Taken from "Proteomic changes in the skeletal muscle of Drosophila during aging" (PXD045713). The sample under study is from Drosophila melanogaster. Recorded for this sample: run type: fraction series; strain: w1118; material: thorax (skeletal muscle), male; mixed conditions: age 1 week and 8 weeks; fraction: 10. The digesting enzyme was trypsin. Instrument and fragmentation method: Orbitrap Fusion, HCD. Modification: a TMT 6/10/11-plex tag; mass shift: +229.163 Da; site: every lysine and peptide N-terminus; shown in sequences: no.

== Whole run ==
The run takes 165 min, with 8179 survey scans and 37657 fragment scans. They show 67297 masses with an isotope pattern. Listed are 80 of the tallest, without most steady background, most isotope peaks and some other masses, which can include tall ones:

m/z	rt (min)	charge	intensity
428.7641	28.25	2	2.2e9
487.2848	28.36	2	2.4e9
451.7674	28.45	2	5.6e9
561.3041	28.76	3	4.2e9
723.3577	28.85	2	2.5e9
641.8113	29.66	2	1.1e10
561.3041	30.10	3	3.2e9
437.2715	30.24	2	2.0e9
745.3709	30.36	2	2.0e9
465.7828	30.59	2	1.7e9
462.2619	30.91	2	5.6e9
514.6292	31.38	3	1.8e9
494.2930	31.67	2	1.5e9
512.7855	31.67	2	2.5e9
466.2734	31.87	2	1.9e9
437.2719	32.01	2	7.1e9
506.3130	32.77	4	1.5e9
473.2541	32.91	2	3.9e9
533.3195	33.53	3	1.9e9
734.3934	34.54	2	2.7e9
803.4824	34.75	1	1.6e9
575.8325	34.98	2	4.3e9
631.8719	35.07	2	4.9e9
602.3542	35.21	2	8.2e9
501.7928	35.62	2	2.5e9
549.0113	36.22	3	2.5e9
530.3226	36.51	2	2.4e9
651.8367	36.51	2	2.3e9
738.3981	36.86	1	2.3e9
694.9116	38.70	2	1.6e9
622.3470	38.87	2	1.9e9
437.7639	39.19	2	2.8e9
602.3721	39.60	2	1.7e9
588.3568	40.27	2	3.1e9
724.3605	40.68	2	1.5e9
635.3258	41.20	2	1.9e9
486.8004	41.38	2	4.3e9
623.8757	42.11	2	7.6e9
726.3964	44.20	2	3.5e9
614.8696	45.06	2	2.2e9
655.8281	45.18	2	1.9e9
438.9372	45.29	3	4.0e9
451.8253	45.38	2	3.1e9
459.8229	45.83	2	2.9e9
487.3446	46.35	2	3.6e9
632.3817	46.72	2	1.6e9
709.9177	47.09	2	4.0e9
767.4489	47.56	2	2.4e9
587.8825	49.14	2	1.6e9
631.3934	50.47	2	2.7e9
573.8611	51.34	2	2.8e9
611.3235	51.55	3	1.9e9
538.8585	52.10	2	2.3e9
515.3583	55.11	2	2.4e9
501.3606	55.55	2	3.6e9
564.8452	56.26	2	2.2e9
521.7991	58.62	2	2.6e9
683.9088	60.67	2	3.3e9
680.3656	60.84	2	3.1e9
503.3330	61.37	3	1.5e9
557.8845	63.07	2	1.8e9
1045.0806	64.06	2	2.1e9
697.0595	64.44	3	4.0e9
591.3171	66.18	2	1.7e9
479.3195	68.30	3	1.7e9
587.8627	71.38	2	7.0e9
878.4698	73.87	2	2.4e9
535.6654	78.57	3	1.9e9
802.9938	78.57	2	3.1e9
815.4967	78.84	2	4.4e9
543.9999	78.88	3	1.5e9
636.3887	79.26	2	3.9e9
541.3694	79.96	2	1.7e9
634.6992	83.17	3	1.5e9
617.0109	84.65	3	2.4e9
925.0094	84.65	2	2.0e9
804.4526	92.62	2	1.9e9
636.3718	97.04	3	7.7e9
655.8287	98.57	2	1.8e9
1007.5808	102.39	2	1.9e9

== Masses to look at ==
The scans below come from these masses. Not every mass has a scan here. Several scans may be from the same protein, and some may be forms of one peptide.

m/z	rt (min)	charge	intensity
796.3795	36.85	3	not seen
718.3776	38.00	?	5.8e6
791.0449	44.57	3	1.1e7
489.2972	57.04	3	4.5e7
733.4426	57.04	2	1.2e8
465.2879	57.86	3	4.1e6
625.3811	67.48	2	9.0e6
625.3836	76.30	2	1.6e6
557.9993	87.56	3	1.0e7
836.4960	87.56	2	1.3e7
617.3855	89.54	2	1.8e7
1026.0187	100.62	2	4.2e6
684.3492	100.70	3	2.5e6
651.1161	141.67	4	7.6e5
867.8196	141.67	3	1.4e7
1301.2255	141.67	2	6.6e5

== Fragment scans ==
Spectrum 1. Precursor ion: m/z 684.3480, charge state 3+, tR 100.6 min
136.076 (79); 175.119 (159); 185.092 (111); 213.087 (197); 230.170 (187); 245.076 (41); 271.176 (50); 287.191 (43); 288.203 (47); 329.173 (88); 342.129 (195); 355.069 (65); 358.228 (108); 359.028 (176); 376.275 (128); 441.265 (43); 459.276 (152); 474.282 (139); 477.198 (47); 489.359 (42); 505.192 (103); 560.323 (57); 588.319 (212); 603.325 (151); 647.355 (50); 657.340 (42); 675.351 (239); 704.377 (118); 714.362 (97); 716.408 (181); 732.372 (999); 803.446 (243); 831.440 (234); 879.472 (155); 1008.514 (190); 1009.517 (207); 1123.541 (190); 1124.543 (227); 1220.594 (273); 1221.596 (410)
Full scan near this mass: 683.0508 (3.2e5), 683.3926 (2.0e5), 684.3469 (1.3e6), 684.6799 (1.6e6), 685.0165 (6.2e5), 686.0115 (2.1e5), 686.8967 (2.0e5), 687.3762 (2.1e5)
Possible sequences:
1. GATESGVPDEYIEWLR, probability 99%
Peak labels:
136.076 (79) (Y immonium); 175.119 (159) (y1); 185.092 (111) (int. PD-CO); 213.087 (197) (int. PD); 230.170 (187) (cleaved tag); 245.076 (41) (int. DE); 271.176 (50) (y2-NH3); 287.191 (43) (b1); 288.203 (47) (y2); 329.173 (88) (n/a); 342.129 (195) (int. PDE); 355.069 (65) (n/a); 358.228 (108) (b2); 359.028 (176) (n/a); 376.275 (128) (n/a); 441.265 (43) (b3-H2O); 459.276 (152) (b3); 474.282 (139) (y3); 477.198 (47) (n/a); 489.359 (42) (n/a); 505.192 (103) (int. PDEY); 560.323 (57) (a4); 588.319 (212) (b4); 603.325 (151) (y4); 647.355 (50) (a5); 657.340 (42) (b5-H2O); 675.351 (239) (b5); 704.377 (118) (a6); 714.362 (97) (b6-H2O); 716.408 (181) (y5); 732.372 (999) (b6); 803.446 (243) (a7); 831.440 (234) (b7); 879.472 (155) (y6); 1008.514 (190) (y7); 1009.517 (207) (y7+i); 1123.541 (190) (y8); 1124.543 (227) (y8+i); 1220.594 (273) (y9); 1221.596 (410) (y9+i)

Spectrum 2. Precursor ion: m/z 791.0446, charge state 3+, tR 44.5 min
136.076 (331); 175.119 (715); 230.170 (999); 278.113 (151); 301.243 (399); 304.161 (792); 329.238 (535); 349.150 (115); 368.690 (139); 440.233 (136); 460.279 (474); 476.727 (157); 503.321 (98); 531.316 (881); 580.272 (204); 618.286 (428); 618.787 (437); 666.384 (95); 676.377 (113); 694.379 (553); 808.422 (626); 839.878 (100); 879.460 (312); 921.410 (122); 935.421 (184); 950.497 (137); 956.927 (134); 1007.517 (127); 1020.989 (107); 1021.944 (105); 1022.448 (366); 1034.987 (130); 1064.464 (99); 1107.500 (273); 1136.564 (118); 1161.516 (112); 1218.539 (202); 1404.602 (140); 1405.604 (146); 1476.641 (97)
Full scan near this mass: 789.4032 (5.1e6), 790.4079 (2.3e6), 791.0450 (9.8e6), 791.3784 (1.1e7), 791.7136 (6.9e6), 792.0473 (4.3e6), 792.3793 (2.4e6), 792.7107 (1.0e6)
Possible sequences:
1. VMAYNAAGEGPESERFEER, probability 99%
Peak labels:
136.076 (331) (Y immonium); 175.119 (715) (y1); 230.170 (999) (cleaved tag); 278.113 (151) (int. YN); 301.243 (399) (a1); 304.161 (792) (y2); 329.238 (535) (b1); 349.150 (115) (int. AYN); 368.690 (139) (y5^2); 440.233 (136) (n/a); 460.279 (474) (b2); 476.727 (157) (y7^2); 503.321 (98) (a3); 531.316 (881) (b3); 580.272 (204) (y4); 618.286 (428) (y10^2); 618.787 (437) (y10^2+i); 666.384 (95) (a4); 676.377 (113) (n/a); 694.379 (553) (b4); 808.422 (626) (b5); 839.878 (100) (n/a); 879.460 (312) (b6); 921.410 (122) (n/a); 935.421 (184) (y7-NH3); 950.497 (137) (b7); 956.927 (134) (n/a); 1007.517 (127) (b8); 1020.989 (107) (n/a); 1021.944 (105) (y18^2); 1022.448 (366) (n/a); 1034.987 (130) (n/a); 1064.464 (99) (y8-NH3); 1107.500 (273) (n/a); 1136.564 (118) (b9); 1161.516 (112) (y9-NH3); 1218.539 (202) (y10-NH3); 1404.602 (140) (y12-NH3); 1405.604 (146) (y12-NH3+i); 1476.641 (97) (n/a)

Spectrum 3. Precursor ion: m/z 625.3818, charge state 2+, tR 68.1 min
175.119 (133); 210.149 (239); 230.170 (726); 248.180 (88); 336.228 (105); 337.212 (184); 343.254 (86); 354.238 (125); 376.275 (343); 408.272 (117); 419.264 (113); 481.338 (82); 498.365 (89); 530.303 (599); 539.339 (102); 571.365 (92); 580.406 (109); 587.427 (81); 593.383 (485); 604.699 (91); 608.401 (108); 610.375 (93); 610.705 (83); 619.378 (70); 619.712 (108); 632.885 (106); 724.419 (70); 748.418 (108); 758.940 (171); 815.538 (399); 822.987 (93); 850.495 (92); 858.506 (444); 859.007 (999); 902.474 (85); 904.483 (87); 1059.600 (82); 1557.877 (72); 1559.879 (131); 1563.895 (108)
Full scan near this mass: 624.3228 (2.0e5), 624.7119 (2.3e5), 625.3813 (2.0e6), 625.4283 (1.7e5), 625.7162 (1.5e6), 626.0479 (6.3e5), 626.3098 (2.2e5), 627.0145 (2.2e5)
Possible sequences:
1. LLDVM[Oxidation]GK, probability 45%
2. LIDVM[Oxidation]GK, probability 45%
Peak labels (best match):
175.119 (133) (n/a); 210.149 (239) (n/a); 230.170 (726) (cleaved tag); 248.180 (88) (n/a); 336.228 (105) (n/a); 337.212 (184) (n/a); 343.254 (86) (b1); 354.238 (125) (n/a); 376.275 (343) (y1); 408.272 (117) (n/a); 419.264 (113) (n/a); 481.338 (82) (n/a); 498.365 (89) (n/a); 530.303 (599) (n/a); 539.339 (102) (n/a); 571.365 (92) (b3); 580.406 (109) (n/a); 587.427 (81) (n/a); 593.383 (485) (p-CH4SO^2); 604.699 (91) (n/a); 608.401 (108) (n/a); 610.375 (93) (n/a); 610.705 (83) (n/a); 619.378 (70) (n/a); 619.712 (108) (n/a); 632.885 (106) (n/a); 724.419 (70) (n/a); 748.418 (108) (n/a); 758.940 (171) (n/a); 815.538 (399) (n/a); 822.987 (93) (n/a); 850.495 (92) (n/a); 858.506 (444) (n/a); 859.007 (999) (n/a); 902.474 (85) (n/a); 904.483 (87) (n/a); 1059.600 (82) (n/a); 1557.877 (72) (n/a); 1559.879 (131) (n/a); 1563.895 (108) (n/a)

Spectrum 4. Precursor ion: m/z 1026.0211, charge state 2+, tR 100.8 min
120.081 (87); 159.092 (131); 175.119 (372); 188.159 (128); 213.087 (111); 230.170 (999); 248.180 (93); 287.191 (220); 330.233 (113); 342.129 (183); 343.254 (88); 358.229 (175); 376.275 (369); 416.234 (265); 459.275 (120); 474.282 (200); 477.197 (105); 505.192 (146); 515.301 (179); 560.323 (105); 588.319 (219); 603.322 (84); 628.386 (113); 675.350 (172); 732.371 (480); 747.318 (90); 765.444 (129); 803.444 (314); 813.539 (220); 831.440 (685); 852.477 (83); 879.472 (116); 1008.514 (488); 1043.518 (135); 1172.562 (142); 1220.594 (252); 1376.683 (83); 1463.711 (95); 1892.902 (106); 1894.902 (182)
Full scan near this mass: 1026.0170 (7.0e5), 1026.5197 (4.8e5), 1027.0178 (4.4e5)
The same neutral mass as scan 1, in a different charge state and at about the same time. The peaks in common include that scan's b6, b7, y1, y3, y4, y6, y7 and y9.
Possible sequences:
1. GATESGVPDEYIEWLR, probability 99%
Peak labels:
120.081 (87) (n/a); 159.092 (131) (W immonium); 175.119 (372) (y1); 188.159 (128) (n/a); 213.087 (111) (int. PD); 230.170 (999) (cleaved tag); 248.180 (93) (n/a); 287.191 (220) (b1); 330.233 (113) (a2); 342.129 (183) (int. PDE); 343.254 (88) (n/a); 358.229 (175) (b2); 376.275 (369) (n/a); 416.234 (265) (n/a); 459.275 (120) (b3); 474.282 (200) (y3); 477.197 (105) (n/a); 505.192 (146) (int. PDEY); 515.301 (179) (n/a); 560.323 (105) (a4); 588.319 (219) (b4); 603.322 (84) (y4); 628.386 (113) (n/a); 675.350 (172) (b5); 732.371 (480) (b6); 747.318 (90) (int. PDEYIE); 765.444 (129) (n/a); 803.444 (314) (a7); 813.539 (220) (n/a); 831.440 (685) (b7); 852.477 (83) (n/a); 879.472 (116) (y6); 1008.514 (488) (y7); 1043.518 (135) (b9); 1172.562 (142) (b10); 1220.594 (252) (y9); 1376.683 (83) (y11); 1463.711 (95) (y12); 1892.902 (106) (n/a); 1894.902 (182) (n/a)

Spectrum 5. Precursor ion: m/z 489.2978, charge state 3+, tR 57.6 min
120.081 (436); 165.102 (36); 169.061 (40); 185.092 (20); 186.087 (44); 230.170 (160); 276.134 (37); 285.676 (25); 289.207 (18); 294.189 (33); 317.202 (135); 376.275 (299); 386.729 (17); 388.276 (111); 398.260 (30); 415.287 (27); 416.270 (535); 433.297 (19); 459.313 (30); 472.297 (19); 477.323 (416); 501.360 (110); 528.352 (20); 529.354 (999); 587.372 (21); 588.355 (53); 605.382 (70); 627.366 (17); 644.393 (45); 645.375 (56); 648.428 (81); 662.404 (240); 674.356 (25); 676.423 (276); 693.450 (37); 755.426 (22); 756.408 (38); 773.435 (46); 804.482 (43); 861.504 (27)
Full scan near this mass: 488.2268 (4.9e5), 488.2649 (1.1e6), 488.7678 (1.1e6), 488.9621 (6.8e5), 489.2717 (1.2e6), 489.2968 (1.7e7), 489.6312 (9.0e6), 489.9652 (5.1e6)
Possible sequences:
1. SVLFQGQTK, probability 99%
Peak labels:
120.081 (436) (F immonium); 165.102 (36) (n/a); 169.061 (40) (n/a); 185.092 (20) (n/a); 186.087 (44) (int. QG); 230.170 (160) (cleaved tag); 276.134 (37) (int. FQ); 285.676 (25) (n/a); 289.207 (18) (a1); 294.189 (33) (y3-H2O^2); 317.202 (135) (b1); 376.275 (299) (y1); 386.729 (17) (y5-H2O^2); 388.276 (111) (a2); 398.260 (30) (b2-H2O); 415.287 (27) (n/a); 416.270 (535) (b2); 433.297 (19) (n/a); 459.313 (30) (y2-H2O); 472.297 (19) (n/a); 477.323 (416) (y2); 501.360 (110) (a3); 528.352 (20) (n/a); 529.354 (999) (b3); 587.372 (21) (y3-H2O); 588.355 (53) (y3-NH3); 605.382 (70) (y3); 627.366 (17) (n/a); 644.393 (45) (y4-H2O); 645.375 (56) (y4-NH3); 648.428 (81) (a4); 662.404 (240) (y4); 674.356 (25) (n/a); 676.423 (276) (b4); 693.450 (37) (n/a); 755.426 (22) (n/a); 756.408 (38) (n/a); 773.435 (46) (y5-NH3); 804.482 (43) (b5); 861.504 (27) (b6)

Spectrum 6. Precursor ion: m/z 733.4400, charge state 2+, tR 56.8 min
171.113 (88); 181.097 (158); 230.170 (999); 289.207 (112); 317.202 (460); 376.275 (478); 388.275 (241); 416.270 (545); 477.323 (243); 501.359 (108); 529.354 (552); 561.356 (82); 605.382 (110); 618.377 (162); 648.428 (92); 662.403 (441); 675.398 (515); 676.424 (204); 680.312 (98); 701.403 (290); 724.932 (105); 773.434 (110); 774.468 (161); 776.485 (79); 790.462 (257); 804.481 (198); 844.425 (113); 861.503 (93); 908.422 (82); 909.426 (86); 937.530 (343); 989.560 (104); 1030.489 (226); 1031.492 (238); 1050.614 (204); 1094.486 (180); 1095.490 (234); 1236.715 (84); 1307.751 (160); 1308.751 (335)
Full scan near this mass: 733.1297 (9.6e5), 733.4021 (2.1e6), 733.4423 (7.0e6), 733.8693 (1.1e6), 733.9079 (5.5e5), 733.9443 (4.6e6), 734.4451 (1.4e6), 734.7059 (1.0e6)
Same neutral mass as scan 5, at another charge. Recurring here: that scan's b3, b4, b5, b6, y1, y2, y3 and y4.
Possible sequences:
1. SVLFQGQTK, probability 99%
Peak labels:
171.113 (88) (n/a); 181.097 (158) (n/a); 230.170 (999) (cleaved tag); 289.207 (112) (a1); 317.202 (460) (b1); 376.275 (478) (y1); 388.275 (241) (a2); 416.270 (545) (b2); 477.323 (243) (y2); 501.359 (108) (a3); 529.354 (552) (b3); 561.356 (82) (n/a); 605.382 (110) (y3); 618.377 (162) (n/a); 648.428 (92) (a4); 662.403 (441) (y4); 675.398 (515) (n/a); 676.424 (204) (b4); 680.312 (98) (n/a); 701.403 (290) (n/a); 724.932 (105) (p-NH3^2); 773.434 (110) (y5-NH3); 774.468 (161) (n/a); 776.485 (79) (a5); 790.462 (257) (y5); 804.481 (198) (b5); 844.425 (113) (n/a); 861.503 (93) (b6); 908.422 (82) (n/a); 909.426 (86) (n/a); 937.530 (343) (y6); 989.560 (104) (b7); 1030.489 (226) (n/a); 1031.492 (238) (n/a); 1050.614 (204) (y7); 1094.486 (180) (n/a); 1095.490 (234) (n/a); 1236.715 (84) (n/a); 1307.751 (160) (n/a); 1308.751 (335) (n/a)

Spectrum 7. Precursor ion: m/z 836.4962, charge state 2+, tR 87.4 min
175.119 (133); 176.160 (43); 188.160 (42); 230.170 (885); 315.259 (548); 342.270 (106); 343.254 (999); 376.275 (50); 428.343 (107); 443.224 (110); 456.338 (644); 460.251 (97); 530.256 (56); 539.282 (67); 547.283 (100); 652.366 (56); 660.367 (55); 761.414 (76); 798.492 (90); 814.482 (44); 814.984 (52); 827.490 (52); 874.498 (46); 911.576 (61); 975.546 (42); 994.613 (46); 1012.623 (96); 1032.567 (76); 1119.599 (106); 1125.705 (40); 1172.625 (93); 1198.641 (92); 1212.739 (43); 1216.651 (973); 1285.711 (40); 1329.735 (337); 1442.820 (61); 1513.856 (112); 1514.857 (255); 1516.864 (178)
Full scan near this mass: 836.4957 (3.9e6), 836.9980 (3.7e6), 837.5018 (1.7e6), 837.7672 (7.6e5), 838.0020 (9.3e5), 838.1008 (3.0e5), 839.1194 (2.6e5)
Possible sequences:
1. ILPSGTLTISPTSR, probability 99%
Peak labels:
175.119 (133) (y1); 176.160 (43) (n/a); 188.160 (42) (n/a); 230.170 (885) (cleaved tag); 315.259 (548) (a1); 342.270 (106) (n/a); 343.254 (999) (b1); 376.275 (50) (n/a); 428.343 (107) (a2); 443.224 (110) (y4-NH3); 456.338 (644) (b2); 460.251 (97) (y4); 530.256 (56) (y5-NH3); 539.282 (67) (n/a); 547.283 (100) (y5); 652.366 (56) (n/a); 660.367 (55) (y6); 761.414 (76) (y7); 798.492 (90) (b6); 814.482 (44) (n/a); 814.984 (52) (n/a); 827.490 (52) (p-H2O^2); 874.498 (46) (y8); 911.576 (61) (b7); 975.546 (42) (y9); 994.613 (46) (b8-H2O); 1012.623 (96) (b8); 1032.567 (76) (y10); 1119.599 (106) (y11); 1125.705 (40) (b9); 1172.625 (93) (n/a); 1198.641 (92) (y12-H2O); 1212.739 (43) (b10); 1216.651 (973) (y12); 1285.711 (40) (n/a); 1329.735 (337) (y13); 1442.820 (61) (n/a); 1513.856 (112) (n/a); 1514.857 (255) (n/a); 1516.864 (178) (n/a)

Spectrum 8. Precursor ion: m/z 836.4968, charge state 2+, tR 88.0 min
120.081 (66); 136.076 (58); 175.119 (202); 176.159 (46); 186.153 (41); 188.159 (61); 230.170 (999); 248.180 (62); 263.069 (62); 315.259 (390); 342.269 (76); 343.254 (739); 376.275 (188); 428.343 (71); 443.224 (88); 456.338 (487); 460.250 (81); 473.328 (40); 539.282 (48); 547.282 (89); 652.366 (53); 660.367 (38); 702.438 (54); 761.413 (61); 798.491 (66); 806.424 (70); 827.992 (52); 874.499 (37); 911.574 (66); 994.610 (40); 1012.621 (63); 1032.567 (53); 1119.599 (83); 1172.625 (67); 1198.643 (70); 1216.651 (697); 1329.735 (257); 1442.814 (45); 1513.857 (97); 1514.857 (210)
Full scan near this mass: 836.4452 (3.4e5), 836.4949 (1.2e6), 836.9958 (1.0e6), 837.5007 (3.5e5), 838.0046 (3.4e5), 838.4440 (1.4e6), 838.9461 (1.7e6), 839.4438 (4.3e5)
Same precursor as scan 7. Shared peaks include that scan's y5, y6, y7, y8, y10, y11, y12 and y13.
Possible sequences:
1. ILPSGTLTISPTSR, probability 99%
Peak labels:
120.081 (66) (n/a); 136.076 (58) (n/a); 175.119 (202) (y1); 176.159 (46) (n/a); 186.153 (41) (n/a); 188.159 (61) (n/a); 230.170 (999) (cleaved tag); 248.180 (62) (n/a); 263.069 (62) (n/a); 315.259 (390) (a1); 342.269 (76) (n/a); 343.254 (739) (b1); 376.275 (188) (n/a); 428.343 (71) (a2); 443.224 (88) (y4-NH3); 456.338 (487) (b2); 460.250 (81) (y4); 473.328 (40) (n/a); 539.282 (48) (n/a); 547.282 (89) (y5); 652.366 (53) (n/a); 660.367 (38) (y6); 702.438 (54) (n/a); 761.413 (61) (y7); 798.491 (66) (b6); 806.424 (70) (n/a); 827.992 (52) (n/a); 874.499 (37) (y8); 911.574 (66) (b7); 994.610 (40) (b8-H2O); 1012.621 (63) (b8); 1032.567 (53) (y10); 1119.599 (83) (y11); 1172.625 (67) (n/a); 1198.643 (70) (y12-H2O); 1216.651 (697) (y12); 1329.735 (257) (y13); 1442.814 (45) (n/a); 1513.857 (97) (n/a); 1514.857 (210) (n/a)

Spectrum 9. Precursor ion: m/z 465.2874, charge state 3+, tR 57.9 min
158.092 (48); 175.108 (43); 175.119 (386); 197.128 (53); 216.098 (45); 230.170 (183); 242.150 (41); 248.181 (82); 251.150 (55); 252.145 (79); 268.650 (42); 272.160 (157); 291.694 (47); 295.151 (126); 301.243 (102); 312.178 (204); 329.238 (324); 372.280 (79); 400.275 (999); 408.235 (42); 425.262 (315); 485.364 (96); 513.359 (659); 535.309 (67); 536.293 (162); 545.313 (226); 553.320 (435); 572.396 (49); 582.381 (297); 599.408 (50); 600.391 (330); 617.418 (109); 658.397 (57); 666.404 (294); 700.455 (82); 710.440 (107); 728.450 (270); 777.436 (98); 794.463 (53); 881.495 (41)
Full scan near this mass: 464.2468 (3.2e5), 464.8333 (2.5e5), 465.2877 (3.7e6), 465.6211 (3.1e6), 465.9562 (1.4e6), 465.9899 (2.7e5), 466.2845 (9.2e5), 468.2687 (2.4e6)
Possible sequences:
1. VALSQLQLHR, probability 99%
Peak labels:
158.092 (48) (y1-NH3); 175.108 (43) (n/a); 175.119 (386) (y1); 197.128 (53) (n/a); 216.098 (45) (int. SQ); 230.170 (183) (cleaved tag); 242.150 (41) (int. QL); 248.181 (82) (n/a); 251.150 (55) (int. LH); 252.145 (79) (n/a); 268.650 (42) (y4-NH3^2); 272.160 (157) (int. ALS); 291.694 (47) (n/a); 295.151 (126) (y2-NH3); 301.243 (102) (a1); 312.178 (204) (y2); 329.238 (324) (b1); 372.280 (79) (a2); 400.275 (999) (b2); 408.235 (42) (y3-NH3); 425.262 (315) (y3); 485.364 (96) (a3); 513.359 (659) (b3); 535.309 (67) (y4-H2O); 536.293 (162) (y4-NH3); 545.313 (226) (n/a); 553.320 (435) (y4); 572.396 (49) (a4); 582.381 (297) (b4-H2O); 599.408 (50) (n/a); 600.391 (330) (b4); 617.418 (109) (n/a); 658.397 (57) (n/a); 666.404 (294) (y5); 700.455 (82) (a5); 710.440 (107) (b5-H2O); 728.450 (270) (b5); 777.436 (98) (y6-NH3); 794.463 (53) (y6); 881.495 (41) (y7)

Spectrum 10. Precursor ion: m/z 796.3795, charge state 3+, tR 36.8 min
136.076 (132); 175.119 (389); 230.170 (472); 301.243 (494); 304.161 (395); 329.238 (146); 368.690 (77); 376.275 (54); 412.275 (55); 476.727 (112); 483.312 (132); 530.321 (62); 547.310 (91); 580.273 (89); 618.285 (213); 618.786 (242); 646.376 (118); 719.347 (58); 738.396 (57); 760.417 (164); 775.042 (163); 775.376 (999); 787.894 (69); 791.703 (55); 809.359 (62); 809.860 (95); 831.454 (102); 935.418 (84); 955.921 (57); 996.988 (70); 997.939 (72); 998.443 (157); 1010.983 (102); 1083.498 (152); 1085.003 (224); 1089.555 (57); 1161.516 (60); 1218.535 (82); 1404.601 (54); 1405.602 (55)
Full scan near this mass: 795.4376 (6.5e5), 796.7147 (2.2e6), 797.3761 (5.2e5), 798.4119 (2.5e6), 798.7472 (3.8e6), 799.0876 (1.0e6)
Against scan 2, this peptide measures about 16.00 Da heavier. Recurring here: scan 2's b1, y1, y2, y4, y5^2, y7^2 and y10^2. Shifted by that mass: scan 2's b3 to 547.310.
Possible sequences:
1. VM[Oxidation]AYNAAGEGPESERFEER, probability 90%
Peak labels:
136.076 (132) (Y immonium); 175.119 (389) (y1); 230.170 (472) (cleaved tag); 301.243 (494) (a1); 304.161 (395) (y2); 329.238 (146) (b1); 368.690 (77) (y5^2); 376.275 (54) (n/a); 412.275 (55) (b2-CH4SO); 476.727 (112) (y7^2); 483.312 (132) (b3-CH4SO); 530.321 (62) (n/a); 547.310 (91) (b3); 580.273 (89) (y4); 618.285 (213) (y10^2); 618.786 (242) (y10^2+i); 646.376 (118) (b4-CH4SO); 719.347 (58) (y5-NH3); 738.396 (57) (n/a); 760.417 (164) (b5-CH4SO); 775.042 (163) (p-CH4SO^3); 775.376 (999) (n/a); 787.894 (69) (n/a); 791.703 (55) (n/a); 809.359 (62) (n/a); 809.860 (95) (n/a); 831.454 (102) (b6-CH4SO); 935.418 (84) (y7-NH3); 955.921 (57) (n/a); 996.988 (70) (n/a); 997.939 (72) (n/a); 998.443 (157) (n/a); 1010.983 (102) (n/a); 1083.498 (152) (n/a); 1085.003 (224) (n/a); 1089.555 (57) (n/a); 1161.516 (60) (y9-NH3); 1218.535 (82) (y10-NH3); 1404.601 (54) (y12-NH3); 1405.602 (55) (y12-NH3+i)

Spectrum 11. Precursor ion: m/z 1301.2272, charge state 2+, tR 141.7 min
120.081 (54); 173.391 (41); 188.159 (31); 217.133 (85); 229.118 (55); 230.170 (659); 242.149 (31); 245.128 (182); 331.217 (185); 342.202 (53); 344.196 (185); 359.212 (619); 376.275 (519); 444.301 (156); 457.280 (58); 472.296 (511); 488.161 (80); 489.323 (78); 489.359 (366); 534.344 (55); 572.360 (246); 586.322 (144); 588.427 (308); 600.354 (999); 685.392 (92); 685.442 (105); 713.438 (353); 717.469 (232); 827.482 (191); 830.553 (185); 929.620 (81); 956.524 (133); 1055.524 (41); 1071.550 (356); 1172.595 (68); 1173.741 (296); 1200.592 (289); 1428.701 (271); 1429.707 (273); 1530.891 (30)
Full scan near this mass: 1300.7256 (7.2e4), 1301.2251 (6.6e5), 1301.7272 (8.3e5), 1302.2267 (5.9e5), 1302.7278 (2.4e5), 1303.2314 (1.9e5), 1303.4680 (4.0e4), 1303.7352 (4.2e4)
Possible sequences:
1. ELQINEDEVEPFVIEVLK, probability 99%
Peak labels:
120.081 (54) (F immonium); 173.391 (41) (n/a); 188.159 (31) (n/a); 217.133 (85) (int. PF-CO); 229.118 (55) (int. EV); 230.170 (659) (cleaved tag); 242.149 (31) (int. LQ); 245.128 (182) (int. PF); 331.217 (185) (a1); 342.202 (53) (int. VIE); 344.196 (185) (int. PFV); 359.212 (619) (b1); 376.275 (519) (y1); 444.301 (156) (a2); 457.280 (58) (int. PFVI); 472.296 (511) (b2); 488.161 (80) (int. NEDE); 489.323 (78) (n/a); 489.359 (366) (y2); 534.344 (55) (n/a); 572.360 (246) (a3); 586.322 (144) (int. PFVIE); 588.427 (308) (y3); 600.354 (999) (b3); 685.392 (92) (int. PFVIEV); 685.442 (105) (a4); 713.438 (353) (b4); 717.469 (232) (y4); 827.482 (191) (b5); 830.553 (185) (y5); 929.620 (81) (y6); 956.524 (133) (b6); 1055.524 (41) (n/a); 1071.550 (356) (b7); 1172.595 (68) (a8); 1173.741 (296) (y8); 1200.592 (289) (b8); 1428.701 (271) (b10); 1429.707 (273) (b10+i); 1530.891 (30) (y11)

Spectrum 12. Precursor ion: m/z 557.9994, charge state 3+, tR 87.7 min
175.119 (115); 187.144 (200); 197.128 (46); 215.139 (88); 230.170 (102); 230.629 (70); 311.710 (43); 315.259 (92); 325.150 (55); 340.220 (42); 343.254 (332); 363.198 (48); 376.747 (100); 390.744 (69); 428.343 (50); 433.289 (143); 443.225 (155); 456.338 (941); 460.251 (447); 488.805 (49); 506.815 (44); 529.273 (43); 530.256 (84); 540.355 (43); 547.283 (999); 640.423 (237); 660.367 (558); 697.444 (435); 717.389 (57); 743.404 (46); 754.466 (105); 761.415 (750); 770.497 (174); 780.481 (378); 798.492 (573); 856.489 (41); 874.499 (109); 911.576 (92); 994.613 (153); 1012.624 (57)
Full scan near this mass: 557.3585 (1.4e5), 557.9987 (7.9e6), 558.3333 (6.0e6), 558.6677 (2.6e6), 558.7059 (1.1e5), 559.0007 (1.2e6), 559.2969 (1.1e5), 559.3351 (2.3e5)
Same neutral mass as scan 7, at another charge and at about the same time. Recurring here: that scan's b7, b8, y1, y4, y5, y6, y7 and y8.
Possible sequences:
1. ILPSGTLTISPTSR, probability 99%
Peak labels:
175.119 (115) (y1); 187.144 (200) (int. TL-CO); 197.128 (46) (int. TL-H2O); 215.139 (88) (int. TL); 230.170 (102) (cleaved tag); 230.629 (70) (y4^2); 311.710 (43) (n/a); 315.259 (92) (a1); 325.150 (55) (n/a); 340.220 (42) (n/a); 343.254 (332) (b1); 363.198 (48) (y3); 376.747 (100) (n/a); 390.744 (69) (n/a); 428.343 (50) (a2); 433.289 (143) (n/a); 443.225 (155) (y4-NH3); 456.338 (941) (b2); 460.251 (447) (y4); 488.805 (49) (n/a); 506.815 (44) (n/a); 529.273 (43) (y5-H2O); 530.256 (84) (y5-NH3); 540.355 (43) (n/a); 547.283 (999) (y5); 640.423 (237) (b4); 660.367 (558) (y6); 697.444 (435) (b5); 717.389 (57) (n/a); 743.404 (46) (y7-H2O); 754.466 (105) (n/a); 761.415 (750) (y7); 770.497 (174) (a6); 780.481 (378) (b6-H2O); 798.492 (573) (b6); 856.489 (41) (y8-H2O); 874.499 (109) (y8); 911.576 (92) (b7); 994.613 (153) (b8-H2O); 1012.624 (57) (b8)

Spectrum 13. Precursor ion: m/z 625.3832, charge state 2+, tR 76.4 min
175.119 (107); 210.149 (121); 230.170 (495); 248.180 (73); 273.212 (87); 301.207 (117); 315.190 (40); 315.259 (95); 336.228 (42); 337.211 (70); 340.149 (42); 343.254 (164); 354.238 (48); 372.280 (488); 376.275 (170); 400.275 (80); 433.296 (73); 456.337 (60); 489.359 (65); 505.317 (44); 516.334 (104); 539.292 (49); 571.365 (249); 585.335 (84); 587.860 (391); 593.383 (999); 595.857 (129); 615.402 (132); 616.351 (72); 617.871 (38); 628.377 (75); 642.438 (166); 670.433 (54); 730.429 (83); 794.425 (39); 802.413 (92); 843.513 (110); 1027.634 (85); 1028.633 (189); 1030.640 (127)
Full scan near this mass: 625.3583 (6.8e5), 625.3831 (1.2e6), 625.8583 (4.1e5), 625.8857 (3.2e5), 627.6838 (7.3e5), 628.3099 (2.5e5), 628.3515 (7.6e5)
Possible sequences:
1. LLDVM[Oxidation]GK, probability 50%
2. LIDVM[Oxidation]GK, probability 50%
Peak labels (best match):
175.119 (107) (n/a); 210.149 (121) (n/a); 230.170 (495) (cleaved tag); 248.180 (73) (n/a); 273.212 (87) (n/a); 301.207 (117) (n/a); 315.190 (40) (n/a); 315.259 (95) (a1); 336.228 (42) (n/a); 337.211 (70) (n/a); 340.149 (42) (n/a); 343.254 (164) (b1); 354.238 (48) (n/a); 372.280 (488) (n/a); 376.275 (170) (y1); 400.275 (80) (n/a); 433.296 (73) (y2); 456.337 (60) (b2); 489.359 (65) (n/a); 505.317 (44) (n/a); 516.334 (104) (y3-CH4SO); 539.292 (49) (n/a); 571.365 (249) (b3); 585.335 (84) (n/a); 587.860 (391) (n/a); 593.383 (999) (p-CH4SO^2); 595.857 (129) (n/a); 615.402 (132) (y4-CH4SO); 616.351 (72) (n/a); 617.871 (38) (n/a); 628.377 (75) (n/a); 642.438 (166) (a4); 670.433 (54) (b4); 730.429 (83) (y5-CH4SO); 794.425 (39) (y5); 802.413 (92) (n/a); 843.513 (110) (y6-CH4SO); 1027.634 (85) (n/a); 1028.633 (189) (n/a); 1030.640 (127) (n/a)

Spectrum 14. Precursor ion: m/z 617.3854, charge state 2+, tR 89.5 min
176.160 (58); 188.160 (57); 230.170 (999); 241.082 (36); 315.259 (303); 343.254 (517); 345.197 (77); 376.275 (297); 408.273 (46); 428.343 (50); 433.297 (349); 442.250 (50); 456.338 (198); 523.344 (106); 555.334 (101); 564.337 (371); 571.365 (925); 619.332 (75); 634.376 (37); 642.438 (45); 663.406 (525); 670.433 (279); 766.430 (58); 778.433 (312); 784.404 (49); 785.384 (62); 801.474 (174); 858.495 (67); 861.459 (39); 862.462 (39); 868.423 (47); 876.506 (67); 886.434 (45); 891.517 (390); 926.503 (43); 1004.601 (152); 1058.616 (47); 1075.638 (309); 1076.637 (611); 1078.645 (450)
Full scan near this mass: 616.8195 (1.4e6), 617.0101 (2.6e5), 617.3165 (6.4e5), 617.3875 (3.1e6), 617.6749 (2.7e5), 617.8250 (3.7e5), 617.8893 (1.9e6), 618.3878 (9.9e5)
Possible sequences:
1. LLDVMGK, probability 50%
2. LIDVMGK, probability 50%
Peak labels (best match):
176.160 (58) (n/a); 188.160 (57) (n/a); 230.170 (999) (cleaved tag); 241.082 (36) (n/a); 315.259 (303) (a1); 343.254 (517) (b1); 345.197 (77) (n/a); 376.275 (297) (y1); 408.273 (46) (n/a); 428.343 (50) (a2); 433.297 (349) (y2); 442.250 (50) (n/a); 456.338 (198) (b2); 523.344 (106) (n/a); 555.334 (101) (n/a); 564.337 (371) (y3); 571.365 (925) (b3); 619.332 (75) (n/a); 634.376 (37) (n/a); 642.438 (45) (a4); 663.406 (525) (y4); 670.433 (279) (b4); 766.430 (58) (n/a); 778.433 (312) (y5); 784.404 (49) (n/a); 785.384 (62) (n/a); 801.474 (174) (b5); 858.495 (67) (b6); 861.459 (39) (n/a); 862.462 (39) (n/a); 868.423 (47) (n/a); 876.506 (67) (n/a); 886.434 (45) (n/a); 891.517 (390) (y6); 926.503 (43) (n/a); 1004.601 (152) (n/a); 1058.616 (47) (n/a); 1075.638 (309) (n/a); 1076.637 (611) (n/a); 1078.645 (450) (n/a)

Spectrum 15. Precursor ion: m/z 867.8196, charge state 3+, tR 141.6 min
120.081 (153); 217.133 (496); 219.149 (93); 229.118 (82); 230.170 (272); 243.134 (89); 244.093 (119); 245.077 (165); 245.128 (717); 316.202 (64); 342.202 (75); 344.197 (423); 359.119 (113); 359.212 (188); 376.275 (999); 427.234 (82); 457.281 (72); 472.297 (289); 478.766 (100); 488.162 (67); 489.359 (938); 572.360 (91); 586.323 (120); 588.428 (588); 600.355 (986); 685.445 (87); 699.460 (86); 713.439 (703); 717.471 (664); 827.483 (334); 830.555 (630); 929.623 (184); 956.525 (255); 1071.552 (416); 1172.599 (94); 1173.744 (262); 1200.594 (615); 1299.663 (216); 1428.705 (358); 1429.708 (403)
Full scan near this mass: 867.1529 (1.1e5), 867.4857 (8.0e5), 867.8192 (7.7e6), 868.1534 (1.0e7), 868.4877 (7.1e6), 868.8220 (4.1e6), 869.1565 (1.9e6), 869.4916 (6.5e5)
Same neutral mass as scan 11, in a different charge state and at about the same time. Recurring here: scan 11's b10, y1, y2, y3, y4, y5, y6 and y8.
Possible sequences:
1. ELQINEDEVEPFVIEVLK, probability 99%
Peak labels:
120.081 (153) (F immonium); 217.133 (496) (int. PF-CO); 219.149 (93) (n/a); 229.118 (82) (int. EV); 230.170 (272) (cleaved tag); 243.134 (89) (int. IE); 244.093 (119) (int. NE); 245.077 (165) (int. ED); 245.128 (717) (int. PF); 316.202 (64) (n/a); 342.202 (75) (int. VIE); 344.197 (423) (int. PFV); 359.119 (113) (int. NED); 359.212 (188) (b1); 376.275 (999) (y1); 427.234 (82) (n/a); 457.281 (72) (int. PFVI); 472.297 (289) (b2); 478.766 (100) (n/a); 488.162 (67) (int. NEDE); 489.359 (938) (y2); 572.360 (91) (a3); 586.323 (120) (int. PFVIE); 588.428 (588) (y3); 600.355 (986) (b3); 685.445 (87) (a4); 699.460 (86) (y4-H2O); 713.439 (703) (b4); 717.471 (664) (y4); 827.483 (334) (b5); 830.555 (630) (y5); 929.623 (184) (y6); 956.525 (255) (b6); 1071.552 (416) (b7); 1172.599 (94) (a8); 1173.744 (262) (y8); 1200.594 (615) (b8); 1299.663 (216) (b9); 1428.705 (358) (b10); 1429.708 (403) (b10+i)

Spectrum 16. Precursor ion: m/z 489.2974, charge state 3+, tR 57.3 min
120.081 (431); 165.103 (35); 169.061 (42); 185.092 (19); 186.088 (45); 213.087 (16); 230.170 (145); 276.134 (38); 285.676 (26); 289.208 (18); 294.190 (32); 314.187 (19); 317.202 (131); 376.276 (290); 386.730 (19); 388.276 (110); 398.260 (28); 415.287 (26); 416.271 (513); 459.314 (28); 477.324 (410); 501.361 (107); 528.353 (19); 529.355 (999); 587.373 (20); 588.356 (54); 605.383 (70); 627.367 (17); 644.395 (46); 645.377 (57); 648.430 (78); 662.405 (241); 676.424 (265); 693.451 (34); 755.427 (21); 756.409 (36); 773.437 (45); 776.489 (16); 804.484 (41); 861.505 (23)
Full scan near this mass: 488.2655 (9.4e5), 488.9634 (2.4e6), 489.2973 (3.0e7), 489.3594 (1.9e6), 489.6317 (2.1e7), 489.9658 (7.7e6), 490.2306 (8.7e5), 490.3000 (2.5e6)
The same precursor as scan 5 and at about the same time. Shared peaks include scan 5's b3, b4, b5, b6, y1, y2, y3 and y4.
Possible sequences:
1. SVLFQGQTK, probability 99%
Peak labels:
120.081 (431) (F immonium); 165.103 (35) (n/a); 169.061 (42) (n/a); 185.092 (19) (n/a); 186.088 (45) (int. QG); 213.087 (16) (n/a); 230.170 (145) (cleaved tag); 276.134 (38) (int. FQ); 285.676 (26) (n/a); 289.208 (18) (a1); 294.190 (32) (y3-H2O^2); 314.187 (19) (n/a); 317.202 (131) (b1); 376.276 (290) (y1); 386.730 (19) (y5-H2O^2); 388.276 (110) (a2); 398.260 (28) (b2-H2O); 415.287 (26) (n/a); 416.271 (513) (b2); 459.314 (28) (y2-H2O); 477.324 (410) (y2); 501.361 (107) (a3); 528.353 (19) (n/a); 529.355 (999) (b3); 587.373 (20) (y3-H2O); 588.356 (54) (y3-NH3); 605.383 (70) (y3); 627.367 (17) (n/a); 644.395 (46) (y4-H2O); 645.377 (57) (y4-NH3); 648.430 (78) (a4); 662.405 (241) (y4); 676.424 (265) (b4); 693.451 (34) (n/a); 755.427 (21) (n/a); 756.409 (36) (n/a); 773.437 (45) (y5-NH3); 776.489 (16) (a5); 804.484 (41) (b5); 861.505 (23) (b6)

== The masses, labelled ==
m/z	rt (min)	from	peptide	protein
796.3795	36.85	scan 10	VM[Oxidation]AYNAAGEGPESERFEER	Cont
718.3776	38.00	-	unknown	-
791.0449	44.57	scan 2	VMAYNAAGEGPESERFEER	Cont
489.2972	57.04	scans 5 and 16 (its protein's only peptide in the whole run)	SVLFQGQTK	GstE6 (rests on one peptide)
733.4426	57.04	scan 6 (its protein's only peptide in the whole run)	SVLFQGQTK	GstE6 (rests on one peptide)
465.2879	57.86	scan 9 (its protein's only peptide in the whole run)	VALSQLQLHR	Cyp6u1 (rests on one peptide)
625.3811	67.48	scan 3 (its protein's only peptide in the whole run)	LLDVM[Oxidation]GK (I or L uncertain)	Rheb (rests on one peptide)
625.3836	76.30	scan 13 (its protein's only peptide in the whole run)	LLDVM[Oxidation]GK (I or L uncertain)	Rheb (rests on one peptide)
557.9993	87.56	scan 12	ILPSGTLTISPTSR	Cont
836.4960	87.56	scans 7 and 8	ILPSGTLTISPTSR	Cont
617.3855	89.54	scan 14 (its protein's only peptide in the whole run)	LLDVMGK (I or L uncertain)	Rheb (rests on one peptide)
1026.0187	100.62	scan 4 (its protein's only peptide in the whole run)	GATESGVPDEYIEWLR	Gamma-glutamylcyclotransferase (Q8IQT0) (rests on one peptide)
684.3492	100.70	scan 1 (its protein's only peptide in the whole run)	GATESGVPDEYIEWLR	Gamma-glutamylcyclotransferase (Q8IQT0) (rests on one peptide)
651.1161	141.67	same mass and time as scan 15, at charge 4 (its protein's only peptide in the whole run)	ELQINEDEVEPFVIEVLK	eIF3m (rests on one peptide)
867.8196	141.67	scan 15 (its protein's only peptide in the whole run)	ELQINEDEVEPFVIEVLK	eIF3m (rests on one peptide)
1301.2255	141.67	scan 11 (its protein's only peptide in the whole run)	ELQINEDEVEPFVIEVLK	eIF3m (rests on one peptide)

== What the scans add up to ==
- Scans 2, 7, 8, 10 and 12: 2 peptides of Contactin (Cont, Q9VN14). These scans cover residues 806-819 and 1232-1250 of its 1390 residues.